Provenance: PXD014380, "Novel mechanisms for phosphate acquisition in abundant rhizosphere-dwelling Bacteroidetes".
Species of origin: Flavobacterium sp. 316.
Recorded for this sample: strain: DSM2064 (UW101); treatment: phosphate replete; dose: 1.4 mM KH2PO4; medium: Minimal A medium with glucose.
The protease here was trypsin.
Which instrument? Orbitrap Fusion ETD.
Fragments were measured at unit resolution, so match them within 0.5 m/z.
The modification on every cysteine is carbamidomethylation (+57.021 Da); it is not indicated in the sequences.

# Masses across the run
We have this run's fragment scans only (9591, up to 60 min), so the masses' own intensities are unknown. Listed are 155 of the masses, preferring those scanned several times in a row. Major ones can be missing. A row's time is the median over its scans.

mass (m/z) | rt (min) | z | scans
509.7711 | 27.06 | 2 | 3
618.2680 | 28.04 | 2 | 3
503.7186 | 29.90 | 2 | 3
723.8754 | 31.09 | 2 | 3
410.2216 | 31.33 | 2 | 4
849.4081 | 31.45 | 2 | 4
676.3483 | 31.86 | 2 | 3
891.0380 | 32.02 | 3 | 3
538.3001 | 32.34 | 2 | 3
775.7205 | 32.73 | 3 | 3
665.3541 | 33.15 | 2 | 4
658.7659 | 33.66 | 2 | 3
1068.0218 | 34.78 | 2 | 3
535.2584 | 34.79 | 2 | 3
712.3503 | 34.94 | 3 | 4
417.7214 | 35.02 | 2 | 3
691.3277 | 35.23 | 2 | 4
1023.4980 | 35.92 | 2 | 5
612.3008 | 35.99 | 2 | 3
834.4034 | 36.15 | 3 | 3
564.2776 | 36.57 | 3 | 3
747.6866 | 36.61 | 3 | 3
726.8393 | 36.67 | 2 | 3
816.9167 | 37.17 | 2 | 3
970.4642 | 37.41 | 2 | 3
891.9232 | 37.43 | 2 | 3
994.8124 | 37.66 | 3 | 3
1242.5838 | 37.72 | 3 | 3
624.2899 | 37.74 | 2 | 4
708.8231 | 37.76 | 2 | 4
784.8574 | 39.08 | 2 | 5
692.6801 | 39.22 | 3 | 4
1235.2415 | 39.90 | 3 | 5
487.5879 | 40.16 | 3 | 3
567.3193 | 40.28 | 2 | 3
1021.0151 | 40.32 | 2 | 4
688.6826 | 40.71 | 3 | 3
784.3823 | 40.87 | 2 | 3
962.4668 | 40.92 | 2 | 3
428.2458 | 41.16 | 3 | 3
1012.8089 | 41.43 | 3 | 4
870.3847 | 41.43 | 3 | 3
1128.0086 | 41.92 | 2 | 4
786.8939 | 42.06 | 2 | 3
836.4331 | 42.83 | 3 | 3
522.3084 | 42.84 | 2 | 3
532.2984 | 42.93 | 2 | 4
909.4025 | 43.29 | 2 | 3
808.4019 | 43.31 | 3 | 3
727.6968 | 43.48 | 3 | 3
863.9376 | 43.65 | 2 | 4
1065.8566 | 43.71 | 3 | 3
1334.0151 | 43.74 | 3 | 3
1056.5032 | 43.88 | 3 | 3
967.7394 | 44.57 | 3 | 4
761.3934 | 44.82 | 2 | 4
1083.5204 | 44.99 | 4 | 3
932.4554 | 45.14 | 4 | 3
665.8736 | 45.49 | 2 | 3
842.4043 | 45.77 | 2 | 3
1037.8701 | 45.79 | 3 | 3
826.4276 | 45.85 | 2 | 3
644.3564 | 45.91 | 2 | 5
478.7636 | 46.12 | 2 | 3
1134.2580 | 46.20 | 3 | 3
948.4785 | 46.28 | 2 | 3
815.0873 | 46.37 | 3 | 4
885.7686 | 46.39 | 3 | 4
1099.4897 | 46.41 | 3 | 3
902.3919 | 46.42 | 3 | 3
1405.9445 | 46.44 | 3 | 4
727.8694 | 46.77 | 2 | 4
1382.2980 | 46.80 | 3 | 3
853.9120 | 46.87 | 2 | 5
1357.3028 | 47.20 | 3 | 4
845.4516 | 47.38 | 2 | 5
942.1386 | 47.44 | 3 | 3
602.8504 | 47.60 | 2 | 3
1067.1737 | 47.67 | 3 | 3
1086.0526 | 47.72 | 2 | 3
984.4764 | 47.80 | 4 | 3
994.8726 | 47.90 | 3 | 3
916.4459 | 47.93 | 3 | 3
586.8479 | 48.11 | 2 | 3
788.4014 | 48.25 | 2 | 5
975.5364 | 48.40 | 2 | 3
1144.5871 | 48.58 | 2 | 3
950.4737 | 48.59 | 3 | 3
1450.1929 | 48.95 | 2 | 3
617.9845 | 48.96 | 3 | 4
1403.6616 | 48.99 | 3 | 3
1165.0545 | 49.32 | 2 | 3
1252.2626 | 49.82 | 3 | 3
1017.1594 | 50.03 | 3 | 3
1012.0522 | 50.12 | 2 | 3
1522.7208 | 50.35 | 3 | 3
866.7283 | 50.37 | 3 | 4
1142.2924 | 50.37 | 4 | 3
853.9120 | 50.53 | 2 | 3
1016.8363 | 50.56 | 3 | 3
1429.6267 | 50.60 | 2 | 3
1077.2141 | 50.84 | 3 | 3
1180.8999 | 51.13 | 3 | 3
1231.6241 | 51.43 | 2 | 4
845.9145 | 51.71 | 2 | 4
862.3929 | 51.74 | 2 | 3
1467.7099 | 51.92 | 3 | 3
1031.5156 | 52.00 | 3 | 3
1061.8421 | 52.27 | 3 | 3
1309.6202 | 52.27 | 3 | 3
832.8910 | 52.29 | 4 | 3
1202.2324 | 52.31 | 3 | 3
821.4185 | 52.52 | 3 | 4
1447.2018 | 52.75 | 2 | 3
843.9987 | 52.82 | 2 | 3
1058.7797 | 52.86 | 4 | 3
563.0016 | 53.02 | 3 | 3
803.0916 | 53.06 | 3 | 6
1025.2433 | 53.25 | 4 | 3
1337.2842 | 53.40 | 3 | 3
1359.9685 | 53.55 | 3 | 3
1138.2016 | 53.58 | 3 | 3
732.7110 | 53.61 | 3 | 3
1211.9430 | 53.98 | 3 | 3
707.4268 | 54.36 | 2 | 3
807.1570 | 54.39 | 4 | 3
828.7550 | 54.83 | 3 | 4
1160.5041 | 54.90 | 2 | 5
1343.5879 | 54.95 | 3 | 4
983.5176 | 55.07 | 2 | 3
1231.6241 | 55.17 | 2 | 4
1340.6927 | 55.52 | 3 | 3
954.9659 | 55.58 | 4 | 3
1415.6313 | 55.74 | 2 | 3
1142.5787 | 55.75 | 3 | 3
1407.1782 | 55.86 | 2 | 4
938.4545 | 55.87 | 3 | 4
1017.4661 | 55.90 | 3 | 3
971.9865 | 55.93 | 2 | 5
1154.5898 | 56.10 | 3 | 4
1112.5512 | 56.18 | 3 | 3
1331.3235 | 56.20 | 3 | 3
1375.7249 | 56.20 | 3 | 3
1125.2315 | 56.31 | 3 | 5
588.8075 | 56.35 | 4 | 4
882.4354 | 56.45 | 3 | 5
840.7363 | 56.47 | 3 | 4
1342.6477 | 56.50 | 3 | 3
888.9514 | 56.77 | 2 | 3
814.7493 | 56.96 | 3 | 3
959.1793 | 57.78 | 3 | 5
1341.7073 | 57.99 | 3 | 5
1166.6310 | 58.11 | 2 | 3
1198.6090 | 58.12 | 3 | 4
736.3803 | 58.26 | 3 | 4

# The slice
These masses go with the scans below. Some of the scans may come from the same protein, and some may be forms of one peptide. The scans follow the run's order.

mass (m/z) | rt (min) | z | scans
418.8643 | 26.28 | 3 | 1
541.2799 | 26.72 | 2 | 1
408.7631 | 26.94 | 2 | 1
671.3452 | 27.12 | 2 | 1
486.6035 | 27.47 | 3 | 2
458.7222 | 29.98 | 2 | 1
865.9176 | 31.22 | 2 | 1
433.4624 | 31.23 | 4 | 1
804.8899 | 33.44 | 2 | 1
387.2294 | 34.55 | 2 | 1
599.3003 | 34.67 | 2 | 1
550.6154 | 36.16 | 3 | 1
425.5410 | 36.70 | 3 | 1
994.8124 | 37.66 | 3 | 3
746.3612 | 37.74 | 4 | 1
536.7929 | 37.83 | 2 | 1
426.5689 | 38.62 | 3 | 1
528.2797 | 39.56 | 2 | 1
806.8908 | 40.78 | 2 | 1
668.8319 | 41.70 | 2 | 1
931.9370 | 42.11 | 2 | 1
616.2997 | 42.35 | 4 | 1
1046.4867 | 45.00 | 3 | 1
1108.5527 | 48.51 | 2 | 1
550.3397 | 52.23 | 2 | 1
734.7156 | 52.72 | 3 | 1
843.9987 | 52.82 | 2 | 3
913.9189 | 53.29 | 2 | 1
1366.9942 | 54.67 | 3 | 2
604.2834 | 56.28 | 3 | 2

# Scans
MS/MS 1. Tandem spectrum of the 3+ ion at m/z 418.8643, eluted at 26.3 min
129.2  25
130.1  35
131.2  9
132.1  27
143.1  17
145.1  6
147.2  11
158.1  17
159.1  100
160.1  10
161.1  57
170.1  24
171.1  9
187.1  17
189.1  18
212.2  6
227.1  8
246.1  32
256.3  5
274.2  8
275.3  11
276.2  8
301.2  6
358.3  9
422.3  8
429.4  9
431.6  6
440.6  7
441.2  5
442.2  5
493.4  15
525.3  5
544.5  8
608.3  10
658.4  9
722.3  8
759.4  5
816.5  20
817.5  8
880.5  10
Marked peaks: y1-H2O = 129.2, y1-NH3 = 130.1, y1 = 147.2, immonium W = 159.1, a2 = 161.1, b2 = 189.1, y2 = 275.3, y3 = 422.3, y8++ = 440.6, y4 = 493.4, y5 = 608.3, y6 = 722.3, y8 = 880.5
Candidate: TSWGTNDAM(ox)KK, confident

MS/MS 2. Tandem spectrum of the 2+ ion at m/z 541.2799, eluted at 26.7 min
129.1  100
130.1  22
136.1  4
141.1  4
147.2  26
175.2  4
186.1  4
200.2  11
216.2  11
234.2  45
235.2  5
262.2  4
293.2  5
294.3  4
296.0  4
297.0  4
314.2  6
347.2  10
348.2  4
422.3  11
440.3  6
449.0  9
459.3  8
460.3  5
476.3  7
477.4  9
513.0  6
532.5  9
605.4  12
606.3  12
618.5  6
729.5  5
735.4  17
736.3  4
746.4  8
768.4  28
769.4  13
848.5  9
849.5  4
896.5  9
Marked peaks: nothing assigned
Candidate: no confident match

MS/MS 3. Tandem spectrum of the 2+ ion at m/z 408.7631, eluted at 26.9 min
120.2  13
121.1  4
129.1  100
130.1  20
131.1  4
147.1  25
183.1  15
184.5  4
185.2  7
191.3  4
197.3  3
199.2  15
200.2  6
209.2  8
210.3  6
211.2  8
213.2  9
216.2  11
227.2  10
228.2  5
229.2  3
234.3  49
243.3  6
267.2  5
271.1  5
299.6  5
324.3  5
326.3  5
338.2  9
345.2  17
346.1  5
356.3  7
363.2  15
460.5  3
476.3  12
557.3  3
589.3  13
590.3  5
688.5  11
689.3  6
Marked peaks: y1-H2O = 129.1, y1 = 147.1, b2-NH3 = 211.2, y2-H2O = 216.2, y2 = 234.3, b3-NH3 = 324.3, y3-H2O or y6++ = 345.2, y3 = 363.2, y4 = 476.3, y5 = 589.3, y5 M+1 = 590.3, y6 = 688.5
Candidate: KVILESK, confident

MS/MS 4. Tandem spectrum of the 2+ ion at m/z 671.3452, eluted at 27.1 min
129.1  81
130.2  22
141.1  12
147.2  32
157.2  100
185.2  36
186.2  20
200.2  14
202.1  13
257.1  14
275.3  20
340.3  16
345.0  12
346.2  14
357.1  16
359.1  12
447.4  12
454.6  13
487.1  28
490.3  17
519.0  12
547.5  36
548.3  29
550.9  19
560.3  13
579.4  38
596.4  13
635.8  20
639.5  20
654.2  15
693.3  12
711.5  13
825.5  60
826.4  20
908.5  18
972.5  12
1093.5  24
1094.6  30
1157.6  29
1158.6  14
Marked peaks: y1-H2O = 129.1, y1 = 147.2, a2 = 157.2, b2 = 185.2, y2 = 275.3, y4 = 447.4, y9++ = 487.1, y11++ = 550.9, y12++ = 579.4, y13++ = 635.8, y6 = 711.5, y8 = 825.5, y8 M+1 = 826.4, y9 = 972.5, y12 = 1157.6, y12 M+1 = 1158.6
Candidate: ALGGAM(ox)GGYTTAKK, confident

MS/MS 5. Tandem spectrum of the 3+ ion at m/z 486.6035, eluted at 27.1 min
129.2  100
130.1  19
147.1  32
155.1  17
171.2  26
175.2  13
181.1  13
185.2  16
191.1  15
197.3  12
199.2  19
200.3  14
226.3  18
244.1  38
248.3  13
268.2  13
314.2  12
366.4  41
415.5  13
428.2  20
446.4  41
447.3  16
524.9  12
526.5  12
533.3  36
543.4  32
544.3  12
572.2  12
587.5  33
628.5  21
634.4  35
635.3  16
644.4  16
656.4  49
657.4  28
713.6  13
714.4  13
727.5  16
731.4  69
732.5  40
Marked peaks: y1-H2O = 129.2, y1 = 147.1, y3++ = 175.2, y2 = 248.3, y7++ = 366.4, y4 = 446.4, y4 M+1 = 447.3, y5 = 533.3, b6 = 543.4, b6 M+1 = 544.3, y6 = 634.4, y6 M+1 = 635.3, b7 or b14++ = 656.4, y7-NH3 = 714.4, b8 = 727.5, y7 = 731.4, y7 M+1 = 732.5
Candidate: KTAQGGIAPTSPTTK, confident

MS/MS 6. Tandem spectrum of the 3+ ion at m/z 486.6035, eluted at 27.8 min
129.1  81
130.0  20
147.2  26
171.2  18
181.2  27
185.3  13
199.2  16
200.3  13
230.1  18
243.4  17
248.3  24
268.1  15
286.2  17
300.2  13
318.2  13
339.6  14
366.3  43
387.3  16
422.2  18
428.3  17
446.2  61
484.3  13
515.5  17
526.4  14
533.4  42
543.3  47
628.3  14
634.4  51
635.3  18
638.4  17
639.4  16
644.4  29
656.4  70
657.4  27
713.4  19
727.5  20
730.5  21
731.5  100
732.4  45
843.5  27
Same precursor as scan 5. Recurring here: that scan's b8, y1, y2, y4, y5, y6, y7 and y7++.
Marked peaks: y1-H2O = 129.1, y1 = 147.2, y2 = 248.3, y7++ = 366.3, y4-H2O = 428.3, y4 = 446.2, y11++ = 515.5, b6-NH3 = 526.4, y5 = 533.4, b6 = 543.3, y6 = 634.4, y6 M+1 = 635.3, b7-H2O = 638.4, b7 or b14++ = 656.4, b8 = 727.5, y7 = 731.5, y7 M+1 = 732.4
Candidate: KTAQGGIAPTSPTTK, confident

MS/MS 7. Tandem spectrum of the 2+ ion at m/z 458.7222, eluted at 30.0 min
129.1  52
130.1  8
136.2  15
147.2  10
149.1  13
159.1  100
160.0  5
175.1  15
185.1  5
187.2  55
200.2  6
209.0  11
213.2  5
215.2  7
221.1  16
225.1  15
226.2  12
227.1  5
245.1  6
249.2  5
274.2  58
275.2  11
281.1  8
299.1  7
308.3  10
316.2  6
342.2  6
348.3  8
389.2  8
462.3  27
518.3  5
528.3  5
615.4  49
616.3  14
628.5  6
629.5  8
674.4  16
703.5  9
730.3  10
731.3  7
Marked peaks: a2 = 159.1, y1 = 175.1, b2 = 187.2, y2 or a3 = 274.2, y5++ = 308.3, y3 = 389.2, y4 = 518.3, b5 = 528.3, y5 = 615.4, y5 M+1 = 616.3, y6 = 730.3
Candidate: SVDPEDVR, confident

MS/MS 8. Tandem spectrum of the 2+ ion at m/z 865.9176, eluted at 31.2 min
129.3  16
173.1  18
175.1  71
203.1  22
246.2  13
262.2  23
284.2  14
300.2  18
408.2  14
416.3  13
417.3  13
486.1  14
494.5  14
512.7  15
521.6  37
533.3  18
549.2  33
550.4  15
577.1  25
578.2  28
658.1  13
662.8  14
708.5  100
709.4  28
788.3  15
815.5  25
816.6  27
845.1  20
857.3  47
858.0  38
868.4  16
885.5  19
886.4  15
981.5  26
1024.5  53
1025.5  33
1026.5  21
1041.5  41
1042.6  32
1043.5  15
Marked peaks: a2 = 173.1, y1 = 175.1, y8++ = 521.6, y4 = 549.2, y4 M+1 = 550.4, b5 = 577.1, y9++ = 578.2, y10++ = 658.1, y11++ = 708.5, y6 = 815.5, y13++ = 816.6, precursor-H2O++ = 857.3, y8 = 1041.5, y8 M+1 = 1042.6
Candidate: VTDTCIPEHEAFRR, confident

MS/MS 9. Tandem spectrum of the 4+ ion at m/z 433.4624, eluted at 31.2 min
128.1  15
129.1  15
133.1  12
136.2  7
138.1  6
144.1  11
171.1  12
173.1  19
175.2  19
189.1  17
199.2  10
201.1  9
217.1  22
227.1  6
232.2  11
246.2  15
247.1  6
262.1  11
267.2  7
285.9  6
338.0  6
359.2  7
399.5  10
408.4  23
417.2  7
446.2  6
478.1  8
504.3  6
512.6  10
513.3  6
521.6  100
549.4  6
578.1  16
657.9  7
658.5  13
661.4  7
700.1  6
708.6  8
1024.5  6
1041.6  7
Same neutral mass as scan 8, in a different charge state and at about the same time. Shared peaks include scan 8's y1, y4, y8, y8++, y9++, y10++ and y11++.
Marked peaks: a2 = 173.1, y1 = 175.2, b2 = 201.1, y6++ = 408.4, b4 = 417.2, y3 = 478.1, y8++ = 521.6, y4 = 549.4, y9++ = 578.1, y10++ = 657.9, y5-NH3 = 661.4, y11++ = 708.6, y8-NH3 = 1024.5, y8 = 1041.6
Candidate: VTDTCIPEHEAFRR, confident

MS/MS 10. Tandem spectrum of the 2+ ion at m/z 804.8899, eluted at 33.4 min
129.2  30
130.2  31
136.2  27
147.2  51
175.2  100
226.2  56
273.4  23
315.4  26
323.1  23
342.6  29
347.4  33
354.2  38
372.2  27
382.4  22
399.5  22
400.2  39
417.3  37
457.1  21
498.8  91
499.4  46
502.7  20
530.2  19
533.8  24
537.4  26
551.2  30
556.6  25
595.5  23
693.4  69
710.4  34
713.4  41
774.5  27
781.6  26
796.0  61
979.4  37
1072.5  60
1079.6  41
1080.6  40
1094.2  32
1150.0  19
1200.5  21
Marked peaks: nothing assigned
Candidate: no peptide assigned

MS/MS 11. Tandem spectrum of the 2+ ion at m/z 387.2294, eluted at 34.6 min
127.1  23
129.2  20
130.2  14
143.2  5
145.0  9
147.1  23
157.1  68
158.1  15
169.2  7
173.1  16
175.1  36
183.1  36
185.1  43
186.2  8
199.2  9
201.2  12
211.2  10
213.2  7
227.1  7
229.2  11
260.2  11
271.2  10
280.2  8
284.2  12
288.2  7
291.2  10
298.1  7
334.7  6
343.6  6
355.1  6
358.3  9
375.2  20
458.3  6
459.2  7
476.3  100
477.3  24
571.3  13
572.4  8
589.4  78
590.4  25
Marked peaks: a2 = 157.1, y1 = 175.1, b2 = 185.1, y2-NH3 = 271.2, b3-H2O = 280.2, y2 = 288.2, b3 = 298.1, y6-H2O++ = 334.7, y3 = 375.2, y4-NH3 = 459.2, y4 = 476.3, y4 M+1 = 477.3, y5-H2O or a6 = 571.3, y5 = 589.4, y5 M+1 = 590.4
Candidate: SPLTSLR, confident

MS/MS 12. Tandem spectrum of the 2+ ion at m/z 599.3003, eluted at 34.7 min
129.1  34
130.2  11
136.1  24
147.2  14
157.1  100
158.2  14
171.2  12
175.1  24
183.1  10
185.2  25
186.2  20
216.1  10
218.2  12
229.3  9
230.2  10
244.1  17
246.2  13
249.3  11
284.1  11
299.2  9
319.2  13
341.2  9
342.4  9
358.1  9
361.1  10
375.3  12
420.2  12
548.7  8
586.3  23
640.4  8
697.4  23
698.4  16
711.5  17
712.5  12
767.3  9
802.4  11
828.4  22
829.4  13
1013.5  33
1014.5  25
Relative to scan 4, the neutral mass is about 144.09 Da lighter. The peaks in common include that scan's b2 and y1. Shifted by that mass: scan 4's y9 to 828.4 (y8 here), y12 to 1013.5 (y11 here).
Marked peaks: y1-H2O = 129.1, immonium Y = 136.1, y1 = 147.2, a2 = 157.1, b2 = 185.2, y2 = 218.2, b4 = 299.2, y3 = 319.2, y4 = 420.2, y6 = 640.4, y7 = 697.4, y8 = 828.4, y8 M+1 = 829.4, y11 = 1013.5, y11 M+1 = 1014.5
Candidate: ALGGAMGGYTTAK, confident

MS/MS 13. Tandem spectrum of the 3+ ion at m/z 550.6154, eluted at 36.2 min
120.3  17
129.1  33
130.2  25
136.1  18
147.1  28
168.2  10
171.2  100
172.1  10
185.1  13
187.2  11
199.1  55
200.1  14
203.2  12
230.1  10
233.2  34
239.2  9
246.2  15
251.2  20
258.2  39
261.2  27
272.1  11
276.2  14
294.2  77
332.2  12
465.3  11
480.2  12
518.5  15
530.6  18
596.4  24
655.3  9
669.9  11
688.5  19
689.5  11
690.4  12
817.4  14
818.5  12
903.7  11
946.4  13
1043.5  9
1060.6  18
Marked peaks: y1-H2O = 129.1, y1 = 147.1, a2 = 171.2, b2 = 199.1, y3-NH3 = 258.2, b3-H2O = 294.2, y4 = 332.2, y11++ = 530.6, y12++ = 596.4, y13++ = 669.9, b13++ = 688.5, y9 = 817.4, y10 = 946.4, y11-NH3 = 1043.5, y11 = 1060.6
Candidate: VVLFMNEENGGKGGAK, confident

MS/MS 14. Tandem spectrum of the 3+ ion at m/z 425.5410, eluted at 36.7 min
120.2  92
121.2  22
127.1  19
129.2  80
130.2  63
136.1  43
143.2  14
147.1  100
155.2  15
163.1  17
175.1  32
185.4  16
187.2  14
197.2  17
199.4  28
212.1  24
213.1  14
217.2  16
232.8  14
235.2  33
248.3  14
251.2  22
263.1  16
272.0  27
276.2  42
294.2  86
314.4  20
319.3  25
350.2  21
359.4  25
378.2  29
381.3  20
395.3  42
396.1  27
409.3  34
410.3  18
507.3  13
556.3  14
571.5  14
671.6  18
Marked peaks: immonium F = 120.2, y1-H2O = 129.2, y1 = 147.1, b2 = 276.2, y2 = 294.2, y3 = 409.3, y4 = 556.3
Candidate: M(ox)KTLNDFDFK, confident

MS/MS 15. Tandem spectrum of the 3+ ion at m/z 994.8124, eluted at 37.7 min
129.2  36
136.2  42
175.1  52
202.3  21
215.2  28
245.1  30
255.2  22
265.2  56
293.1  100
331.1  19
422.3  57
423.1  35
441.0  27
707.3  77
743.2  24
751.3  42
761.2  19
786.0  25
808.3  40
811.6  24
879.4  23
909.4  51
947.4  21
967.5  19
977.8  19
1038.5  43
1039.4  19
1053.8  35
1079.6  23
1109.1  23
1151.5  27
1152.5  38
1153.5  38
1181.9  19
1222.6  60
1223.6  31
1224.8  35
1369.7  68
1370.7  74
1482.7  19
Marked peaks: immonium Y = 136.2, y1 = 175.1, y2-NH3 = 255.2, a2 = 265.2, b2 = 293.1, b3 = 422.3, y7 = 707.3, b12++ = 751.3, y9 = 909.4, y10 = 1038.5, y10 M+1 = 1039.4, y11 = 1151.5, b20++ = 1181.9, y12 = 1222.6, y12 M+1 = 1223.6, y13 = 1369.7, y14 or b12-H2O = 1482.7
Candidate: YEEVSKQNKE(me)NHIFALESDSGGFSPR, unlikely; else YEEVSK(me)QNKENHIFALESDSGGFSPR, unlikely; else YEEVSKQNK(me)ENHIFALESDSGGFSPR, unlikely

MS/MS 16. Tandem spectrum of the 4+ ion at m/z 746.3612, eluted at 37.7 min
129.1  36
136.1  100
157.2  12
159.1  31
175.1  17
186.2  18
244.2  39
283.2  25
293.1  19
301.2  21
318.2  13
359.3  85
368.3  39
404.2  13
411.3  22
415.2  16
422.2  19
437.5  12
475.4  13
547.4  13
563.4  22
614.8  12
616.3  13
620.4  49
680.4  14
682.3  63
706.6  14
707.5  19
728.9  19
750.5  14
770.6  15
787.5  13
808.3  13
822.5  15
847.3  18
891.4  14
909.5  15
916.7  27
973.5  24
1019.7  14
Marked peaks: immonium Y = 136.1, y1-H2O = 157.2, y1 = 175.1, b2 = 293.1, y3 = 359.3, b3-H2O = 404.2, b3 = 422.2, y5 = 563.4, y6 = 620.4, b11++ = 682.3, y7 = 707.5, y8 = 822.5, y9-H2O = 891.4, y9 = 909.5, b15++ = 916.7
Candidate: YEEVSKQNKE(me)NHIFALESDSGGFSPR, possible; else YEEVSKQNK(me)ENHIFALESDSGGFSPR, unlikely; else YEEVSK(me)QNKENHIFALESDSGGFSPR, unlikely

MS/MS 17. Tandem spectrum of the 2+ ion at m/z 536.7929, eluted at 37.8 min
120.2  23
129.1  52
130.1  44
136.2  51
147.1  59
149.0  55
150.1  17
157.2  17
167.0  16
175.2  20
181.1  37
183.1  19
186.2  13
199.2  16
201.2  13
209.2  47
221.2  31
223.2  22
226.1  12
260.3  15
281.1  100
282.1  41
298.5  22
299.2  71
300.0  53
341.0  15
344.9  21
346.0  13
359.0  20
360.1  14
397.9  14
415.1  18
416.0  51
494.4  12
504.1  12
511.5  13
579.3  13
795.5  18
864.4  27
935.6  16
Marked peaks: immonium F = 120.2, y1-H2O = 129.1, y1 = 147.1, a2 = 181.1, b2 = 209.2, y2 = 260.3, y4 = 494.4, b6 = 579.3, b8-H2O = 795.5, y8 = 864.4, y9 = 935.6
Candidate: HAGAELFSIK, confident

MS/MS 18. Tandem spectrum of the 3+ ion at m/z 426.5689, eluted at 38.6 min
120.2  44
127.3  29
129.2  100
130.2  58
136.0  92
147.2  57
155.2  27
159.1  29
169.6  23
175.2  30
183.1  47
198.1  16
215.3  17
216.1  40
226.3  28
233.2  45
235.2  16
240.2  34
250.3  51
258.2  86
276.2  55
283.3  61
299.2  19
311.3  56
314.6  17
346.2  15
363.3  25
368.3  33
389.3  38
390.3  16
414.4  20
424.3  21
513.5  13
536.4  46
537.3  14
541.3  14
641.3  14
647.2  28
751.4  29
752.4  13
Marked peaks: immonium F = 120.2, y1-H2O = 129.2, y1 = 147.2, b3++ = 159.1, y2 = 276.2, y3 = 389.3, b4 = 414.4, y4 = 536.4, y4 M+1 = 537.3, y6 = 751.4, y6 M+1 = 752.4
Candidate: MKGPISQFIEK, confident

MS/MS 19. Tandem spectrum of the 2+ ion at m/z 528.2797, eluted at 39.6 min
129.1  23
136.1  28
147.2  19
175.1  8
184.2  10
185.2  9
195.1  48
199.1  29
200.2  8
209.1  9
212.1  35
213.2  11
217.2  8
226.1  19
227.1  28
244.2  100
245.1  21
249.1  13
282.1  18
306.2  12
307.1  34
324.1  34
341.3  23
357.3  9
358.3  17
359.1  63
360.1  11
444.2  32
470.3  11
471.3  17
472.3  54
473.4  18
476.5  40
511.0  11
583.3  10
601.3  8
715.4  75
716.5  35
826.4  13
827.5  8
Marked peaks: y1-H2O = 129.1, y1 = 147.2, a2 = 184.2, b2-NH3 = 195.1, b2 = 212.1, y2-H2O = 226.1, y2 = 244.2, b3-NH3 = 324.1, b3 = 341.3, y3 = 357.3, y6++ = 358.3, y4 = 471.3, y5-NH3 = 601.3, y6 = 715.4, y6 M+1 = 716.5
Candidate: NPEPFNIPK, confident

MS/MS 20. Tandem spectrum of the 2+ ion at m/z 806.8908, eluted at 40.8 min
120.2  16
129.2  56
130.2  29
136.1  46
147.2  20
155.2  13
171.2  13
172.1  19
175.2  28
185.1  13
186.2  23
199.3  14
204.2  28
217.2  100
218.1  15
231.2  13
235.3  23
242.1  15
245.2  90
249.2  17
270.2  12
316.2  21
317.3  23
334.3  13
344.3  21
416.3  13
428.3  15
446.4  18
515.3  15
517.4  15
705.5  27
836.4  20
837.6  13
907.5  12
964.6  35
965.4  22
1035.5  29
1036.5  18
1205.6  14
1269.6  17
Marked peaks: y1-H2O = 129.2, y1 = 147.2, y2-H2O = 186.2, y2 = 204.2, a2 = 217.2, b2 = 245.2, a3 = 316.2, y3 = 317.3, b3 = 344.3, y4-H2O = 428.3, y4 = 446.4, y5 = 517.4, y7 = 705.5, y8 = 836.4, y8 M+1 = 837.6, y9 = 907.5, y10 = 964.6, y10 M+1 = 965.4, y11 = 1035.5, y11 M+1 = 1036.5, y13 = 1269.6
Candidate: MLVSM(ox)AGAMSTAEIGK, confident

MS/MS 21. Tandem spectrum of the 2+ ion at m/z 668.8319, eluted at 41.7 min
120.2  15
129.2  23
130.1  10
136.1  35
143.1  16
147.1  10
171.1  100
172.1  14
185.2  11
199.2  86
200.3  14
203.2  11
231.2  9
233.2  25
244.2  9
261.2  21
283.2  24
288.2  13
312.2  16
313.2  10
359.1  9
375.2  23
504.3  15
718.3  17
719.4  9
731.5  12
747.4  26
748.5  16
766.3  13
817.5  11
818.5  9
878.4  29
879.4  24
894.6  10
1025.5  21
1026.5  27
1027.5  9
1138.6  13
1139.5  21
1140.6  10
Relative to scan 13, the neutral mass is about 313.18 Da lighter. Shared peaks include scan 13's b2 and y1. Shifted by that mass: scan 13's y9 to 504.3 (y5 here), y11 to 747.4 (y7 here).
Marked peaks: immonium F = 120.2, y1-H2O = 129.2, y1 = 147.1, a2 = 171.1, b2 = 199.2, y3-NH3 = 244.2, y3 = 261.2, b3 = 312.2, y4 = 375.2, y5 = 504.3, y7 = 747.4, y7 M+1 = 748.5, y8 = 878.4, y9 = 1025.5, y10 = 1138.6
Candidate: VVLFMNEENGGK, confident

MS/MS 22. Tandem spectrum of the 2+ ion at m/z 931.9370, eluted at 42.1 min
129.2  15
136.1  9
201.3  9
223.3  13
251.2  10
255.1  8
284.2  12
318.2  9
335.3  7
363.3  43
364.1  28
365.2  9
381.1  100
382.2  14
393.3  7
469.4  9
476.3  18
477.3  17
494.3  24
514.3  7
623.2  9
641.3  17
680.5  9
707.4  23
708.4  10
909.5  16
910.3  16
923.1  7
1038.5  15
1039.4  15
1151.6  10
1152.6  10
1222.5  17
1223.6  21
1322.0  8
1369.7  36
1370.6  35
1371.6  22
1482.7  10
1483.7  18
Marked peaks: y2-NH3 = 255.1, b3-H2O = 363.3, b3 = 381.1, b3 M+1 = 382.2, b4-H2O = 476.3, b4 = 494.3, b5-H2O = 623.2, b5 = 641.3, y7 = 707.4, y7 M+1 = 708.4, y9 = 909.5, precursor-H2O++ = 923.1, y10 = 1038.5, y11 = 1151.6, y12 = 1222.5, y13 = 1369.7, y13 M+1 = 1370.6, y14 = 1482.7
Candidate: ENHIFALESDSGGFSPR, probable

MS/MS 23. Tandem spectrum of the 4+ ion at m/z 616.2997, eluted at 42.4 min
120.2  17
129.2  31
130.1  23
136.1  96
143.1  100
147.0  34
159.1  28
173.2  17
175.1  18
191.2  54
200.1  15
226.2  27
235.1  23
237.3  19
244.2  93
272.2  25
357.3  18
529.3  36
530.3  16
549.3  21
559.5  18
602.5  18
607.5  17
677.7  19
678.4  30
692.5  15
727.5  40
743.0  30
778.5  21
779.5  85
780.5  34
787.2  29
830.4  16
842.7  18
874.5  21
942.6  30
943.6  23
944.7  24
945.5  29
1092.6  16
Marked peaks: immonium F = 120.2, immonium Y = 136.1, y1 = 147.0, a2 = 191.2, y2-H2O = 226.2, y2 = 244.2, y3 = 357.3, y5 = 529.3, y5 M+1 = 530.3, y6 = 692.5, b13++ = 743.0, b14++ = 778.5, y7 = 779.5, y7 M+1 = 780.5, b7 = 830.4, b15++ = 842.7, y16++ = 874.5, b8 = 945.5, b9 = 1092.6
Candidate: SMNLRLDDFPHTGAQSYGDLPK, confident

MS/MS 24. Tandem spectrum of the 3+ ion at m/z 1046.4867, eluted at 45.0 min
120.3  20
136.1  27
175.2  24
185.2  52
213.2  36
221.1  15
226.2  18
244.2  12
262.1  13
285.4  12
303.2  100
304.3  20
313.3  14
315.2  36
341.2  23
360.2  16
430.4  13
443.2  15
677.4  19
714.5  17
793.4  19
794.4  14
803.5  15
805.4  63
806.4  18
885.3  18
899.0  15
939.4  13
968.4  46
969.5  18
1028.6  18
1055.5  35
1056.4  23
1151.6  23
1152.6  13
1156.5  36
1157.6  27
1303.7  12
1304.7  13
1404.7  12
Marked peaks: immonium F = 120.3, immonium Y = 136.1, y1 = 175.2, a2 = 185.2, b2 = 213.2, b4++ = 262.1, y2 = 303.2, b3 = 360.2, y5 = 677.4, b6 = 793.4, y7 = 805.4, y7 M+1 = 806.4, y8 = 968.4, y8 M+1 = 969.5, y9 = 1055.5, y9 M+1 = 1056.4, b9 = 1151.6, b9 M+1 = 1152.6, y10 = 1156.5, y10 M+1 = 1157.6, y11 = 1303.7, y12 = 1404.7
Candidate: IVFYNRPM(ox)NPENIETFTSYGACVDQR, confident

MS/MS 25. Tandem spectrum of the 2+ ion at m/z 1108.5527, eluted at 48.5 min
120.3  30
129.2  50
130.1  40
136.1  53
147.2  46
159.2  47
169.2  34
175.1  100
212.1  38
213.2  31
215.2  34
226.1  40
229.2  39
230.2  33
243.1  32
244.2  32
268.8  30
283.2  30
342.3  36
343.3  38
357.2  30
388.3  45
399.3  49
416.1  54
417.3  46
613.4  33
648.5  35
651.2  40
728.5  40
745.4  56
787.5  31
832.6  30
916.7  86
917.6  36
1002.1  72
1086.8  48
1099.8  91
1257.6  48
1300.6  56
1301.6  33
Marked peaks: immonium Y = 136.1, immonium W = 159.2, a2 = 169.2, y1 = 175.1, a3 = 283.2, b5-NH3 = 613.4, b6 = 745.4, y6 = 787.5, y7 = 916.7, y7 M+1 = 917.6, precursor-H2O++ = 1099.8, y10 = 1257.6, b11 = 1300.6, b11 M+1 = 1301.6
Candidate: VPNYRDLTPEDEWALLER, probable

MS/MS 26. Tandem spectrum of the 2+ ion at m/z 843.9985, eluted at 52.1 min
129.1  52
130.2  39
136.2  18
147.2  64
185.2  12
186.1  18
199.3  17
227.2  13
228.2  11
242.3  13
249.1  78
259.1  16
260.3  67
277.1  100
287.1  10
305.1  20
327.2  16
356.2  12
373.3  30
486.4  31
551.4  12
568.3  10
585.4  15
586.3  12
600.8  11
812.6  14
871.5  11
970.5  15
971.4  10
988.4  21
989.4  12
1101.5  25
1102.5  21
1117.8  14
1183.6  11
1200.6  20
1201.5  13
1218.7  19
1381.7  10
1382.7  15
Marked peaks: y1-H2O = 129.1, y1 = 147.2, b2 = 186.1, b4 = 356.2, y7 = 871.5, y8 = 970.5, y8 M+1 = 971.4, y9 = 1117.8, y10 = 1218.7
Candidate: ANIGITFVLDQVIRK, confident

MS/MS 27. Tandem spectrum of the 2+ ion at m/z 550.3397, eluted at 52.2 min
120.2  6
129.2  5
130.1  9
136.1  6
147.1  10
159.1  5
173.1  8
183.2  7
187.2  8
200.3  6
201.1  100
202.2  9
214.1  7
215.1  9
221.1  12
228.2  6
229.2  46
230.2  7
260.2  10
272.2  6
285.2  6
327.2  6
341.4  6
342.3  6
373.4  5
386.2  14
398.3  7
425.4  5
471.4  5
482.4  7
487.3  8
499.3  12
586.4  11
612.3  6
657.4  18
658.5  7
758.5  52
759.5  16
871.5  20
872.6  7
Marked peaks: y1-H2O = 129.2, y1-NH3 = 130.1, y1 = 147.1, a2 = 201.1, b2 = 229.2, y2 = 260.2, b3 = 342.3, y3 = 373.4, b4-H2O = 425.4, y4 = 487.3, y5 = 586.4, y6 = 657.4, y6 M+1 = 658.5, y7 = 758.5, y7 M+1 = 759.5, y8 = 871.5, y8 M+1 = 872.6
Candidate: DLITAVNILK, confident

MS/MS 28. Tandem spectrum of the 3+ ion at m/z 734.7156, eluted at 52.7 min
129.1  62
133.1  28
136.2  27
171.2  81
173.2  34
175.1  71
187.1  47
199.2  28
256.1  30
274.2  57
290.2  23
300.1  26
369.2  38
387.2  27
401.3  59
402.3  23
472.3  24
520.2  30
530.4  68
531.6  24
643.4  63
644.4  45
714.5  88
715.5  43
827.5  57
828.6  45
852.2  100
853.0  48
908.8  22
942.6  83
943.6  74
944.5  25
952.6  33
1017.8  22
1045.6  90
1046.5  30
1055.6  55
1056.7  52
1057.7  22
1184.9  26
Marked peaks: b2 = 171.2, y1 = 175.1, b3 = 300.1, b4-H2O = 369.2, b4 = 387.2, y3 = 401.3, y4 = 530.4, y4 M+1 = 531.6, y5 = 643.4, y6 = 714.5, y6 M+1 = 715.5, y7 = 827.5, y14++ = 852.2, y15++ = 908.8, y8 = 942.6, y9 = 1055.6
Candidate: IGESICEDDKLDLALEILR, confident

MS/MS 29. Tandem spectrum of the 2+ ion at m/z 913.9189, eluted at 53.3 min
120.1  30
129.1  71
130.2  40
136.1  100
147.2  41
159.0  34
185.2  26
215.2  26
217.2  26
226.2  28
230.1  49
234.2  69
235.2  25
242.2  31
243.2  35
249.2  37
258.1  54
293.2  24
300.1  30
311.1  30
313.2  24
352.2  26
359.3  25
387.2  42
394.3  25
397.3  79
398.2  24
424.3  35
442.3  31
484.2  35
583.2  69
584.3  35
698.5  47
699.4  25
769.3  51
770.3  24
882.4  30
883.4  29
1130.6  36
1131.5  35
Marked peaks: immonium F = 120.1, y1-H2O = 129.1, immonium Y = 136.1, y1 = 147.2, immonium W = 159.0, y2-NH3 = 217.2, a3 = 230.1, y2 = 234.2, b3 = 258.1, a4 = 359.3, b4 = 387.2, y3 = 397.3, y3 M+1 = 398.2, y4 = 583.2, y4 M+1 = 584.3, y5 = 698.5, y5 M+1 = 699.4, y6 = 769.3, y6 M+1 = 770.3, y7 = 882.4, y9 = 1130.6
Candidate: SGIEYM(ox)TFLADWYSK, confident

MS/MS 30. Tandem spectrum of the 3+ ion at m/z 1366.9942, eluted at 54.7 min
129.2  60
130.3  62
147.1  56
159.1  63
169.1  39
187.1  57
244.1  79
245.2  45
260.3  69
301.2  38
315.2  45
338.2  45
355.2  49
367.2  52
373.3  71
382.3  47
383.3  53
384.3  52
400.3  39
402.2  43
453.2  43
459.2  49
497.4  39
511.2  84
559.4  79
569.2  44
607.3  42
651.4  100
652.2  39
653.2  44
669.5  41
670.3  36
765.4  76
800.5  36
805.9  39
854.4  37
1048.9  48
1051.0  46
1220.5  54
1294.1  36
Marked peaks: nothing assigned
Candidate: unassigned

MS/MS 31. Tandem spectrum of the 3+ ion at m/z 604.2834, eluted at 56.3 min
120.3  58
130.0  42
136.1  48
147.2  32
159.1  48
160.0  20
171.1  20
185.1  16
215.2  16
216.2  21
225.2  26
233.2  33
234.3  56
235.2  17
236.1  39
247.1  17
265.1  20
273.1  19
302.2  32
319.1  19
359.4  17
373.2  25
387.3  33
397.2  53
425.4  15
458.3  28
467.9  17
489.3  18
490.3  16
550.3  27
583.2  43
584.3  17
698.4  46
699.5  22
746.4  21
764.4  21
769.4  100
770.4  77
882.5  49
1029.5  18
Compared with scan 29, this peptide measures about 15.99 Da lighter. Recurring here: scan 29's b4, y1, y2, y3, y4, y5, y6 and y7.
Marked peaks: immonium F = 120.3, immonium Y = 136.1, y1 = 147.2, immonium W = 159.1, y2-H2O = 216.2, y2 = 234.3, b4 = 387.3, y3 = 397.2, b5 = 550.3, y4 = 583.2, y4 M+1 = 584.3, y5 = 698.4, y5 M+1 = 699.5, b7-H2O = 764.4, y6 = 769.4, y7 = 882.5, y8 = 1029.5
Candidate: SGIEYMTFLADWYSK, confident

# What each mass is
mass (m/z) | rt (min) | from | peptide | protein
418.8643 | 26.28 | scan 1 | TSWGTNDAM(ox)KK | Pregnancy-associated plasma protein-A (A0ABY0LUV4)
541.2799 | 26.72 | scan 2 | no label | -
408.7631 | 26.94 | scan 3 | KVILESK | a variant or close relative of pgk
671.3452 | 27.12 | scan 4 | ALGGAM(ox)GGYTTAKK | kbl
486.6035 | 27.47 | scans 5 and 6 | KTAQGGIAPTSPTTK | Pregnancy-associated plasma protein-A (A0ABY0LUV4)
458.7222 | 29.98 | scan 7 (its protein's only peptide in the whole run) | SVDPEDVR | PKD domain-containing protein (A0ABY0M0J6) (rests on one peptide)
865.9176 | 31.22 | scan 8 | VTDTCIPEHEAFRR | Deoxyhypusine synthase (A0A444VYJ5)
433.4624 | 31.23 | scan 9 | VTDTCIPEHEAFRR | Deoxyhypusine synthase (A0A444VYJ5)
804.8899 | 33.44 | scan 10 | no label | -
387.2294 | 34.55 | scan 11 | SPLTSLR | Uncharacterized protein (A0AAC9GGW8)
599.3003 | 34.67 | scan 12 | ALGGAMGGYTTAK | kbl
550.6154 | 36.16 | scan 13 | VVLFMNEENGGKGGAK | Carboxypeptidase Q (A0A444VUU4)
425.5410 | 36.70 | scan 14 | M(ox)KTLNDFDFK | pgk
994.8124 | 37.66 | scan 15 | YEEVSKQNKE(me)NHIFALESDSGGFSPR (only a guess) | Carboxypeptidase Q (A0A444VUU4), if the peptide is right
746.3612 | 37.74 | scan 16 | YEEVSKQNKE(me)NHIFALESDSGGFSPR (site uncertain) | Carboxypeptidase Q (A0A444VUU4)
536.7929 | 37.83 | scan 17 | HAGAELFSIK | Galactose mutarotase (A0ABY0LRM9)
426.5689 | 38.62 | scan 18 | MKGPISQFIEK | Deoxyhypusine synthase (A0A444VYJ5)
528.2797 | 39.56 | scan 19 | NPEPFNIPK | Uncharacterized protein (A0AAC9GGW8)
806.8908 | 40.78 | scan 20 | MLVSM(ox)AGAMSTAEIGK | Deoxyhypusine synthase (A0A444VYJ5)
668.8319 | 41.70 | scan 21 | VVLFMNEENGGK | Carboxypeptidase Q (A0A444VUU4)
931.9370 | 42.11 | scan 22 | ENHIFALESDSGGFSPR | Carboxypeptidase Q (A0A444VUU4)
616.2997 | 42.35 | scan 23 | SMNLRLDDFPHTGAQSYGDLPK | Carboxypeptidase Q (A0A444VUU4)
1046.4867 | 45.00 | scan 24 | IVFYNRPM(ox)NPENIETFTSYGACVDQR | Carboxypeptidase Q (A0A444VUU4)
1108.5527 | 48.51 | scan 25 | VPNYRDLTPEDEWALLER | Deoxyhypusine synthase (A0A444VYJ5)
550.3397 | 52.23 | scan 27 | DLITAVNILK | aspC
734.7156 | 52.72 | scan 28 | IGESICEDDKLDLALEILR | a variant or close relative of pgk
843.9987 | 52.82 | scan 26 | ANIGITFVLDQVIRK | Pregnancy-associated plasma protein-A (A0ABY0LUV4)
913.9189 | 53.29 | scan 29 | SGIEYM(ox)TFLADWYSK | Deoxyhypusine synthase (A0A444VYJ5)
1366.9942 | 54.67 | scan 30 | no label | -
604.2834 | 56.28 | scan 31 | SGIEYMTFLADWYSK | Deoxyhypusine synthase (A0A444VYJ5)

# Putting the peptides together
- Scans 1, 5, 6 and 26: 3 peptides of Pregnancy-associated plasma protein-A (SAMN02927916_2599, A0ABY0LUV4, Flavobacterium anhuiense). These scans cover residues 133-147 and 152-176 of its 320 residues.
- Scans 3, 14 and 28: 3 peptides of Phosphoglycerate kinase (pgk, A0AAC9CYZ8, Flavobacterium anhuiense) or of its close relatives.
- Scans 4 and 12: 2 peptides of 2-amino-3-ketobutyrate coenzyme A ligase (kbl, A0A246GEH1, Flavobacterium columnare). These scans cover residues 244-257 of its 397 residues.
- Scans 8, 9, 18, 20, 25, 29 and 31: 5 peptides of Deoxyhypusine synthase (NU08_2286, A0A444VYJ5, Flavobacterium anhuiense). These scans cover residues 1-11, 38-53, 90-107, 112-125 and 212-226 of its 322 residues.
- Scans 11 and 19: 2 peptides of Uncharacterized protein (BB050_00569, A0AAC9GGW8, Flavobacterium anhuiense). These scans cover residues 1946-1952 and 2238-2246 of its 2333 residues.
- Scans 13, 16, 21, 22, 23 and 24: 6 peptides of Carboxypeptidase Q (NU08_3908, A0A444VUU4, Flavobacterium anhuiense). These scans cover residues 150-175, 194-215 and 320-361 of its 463 residues. Scan 15 may belong here too.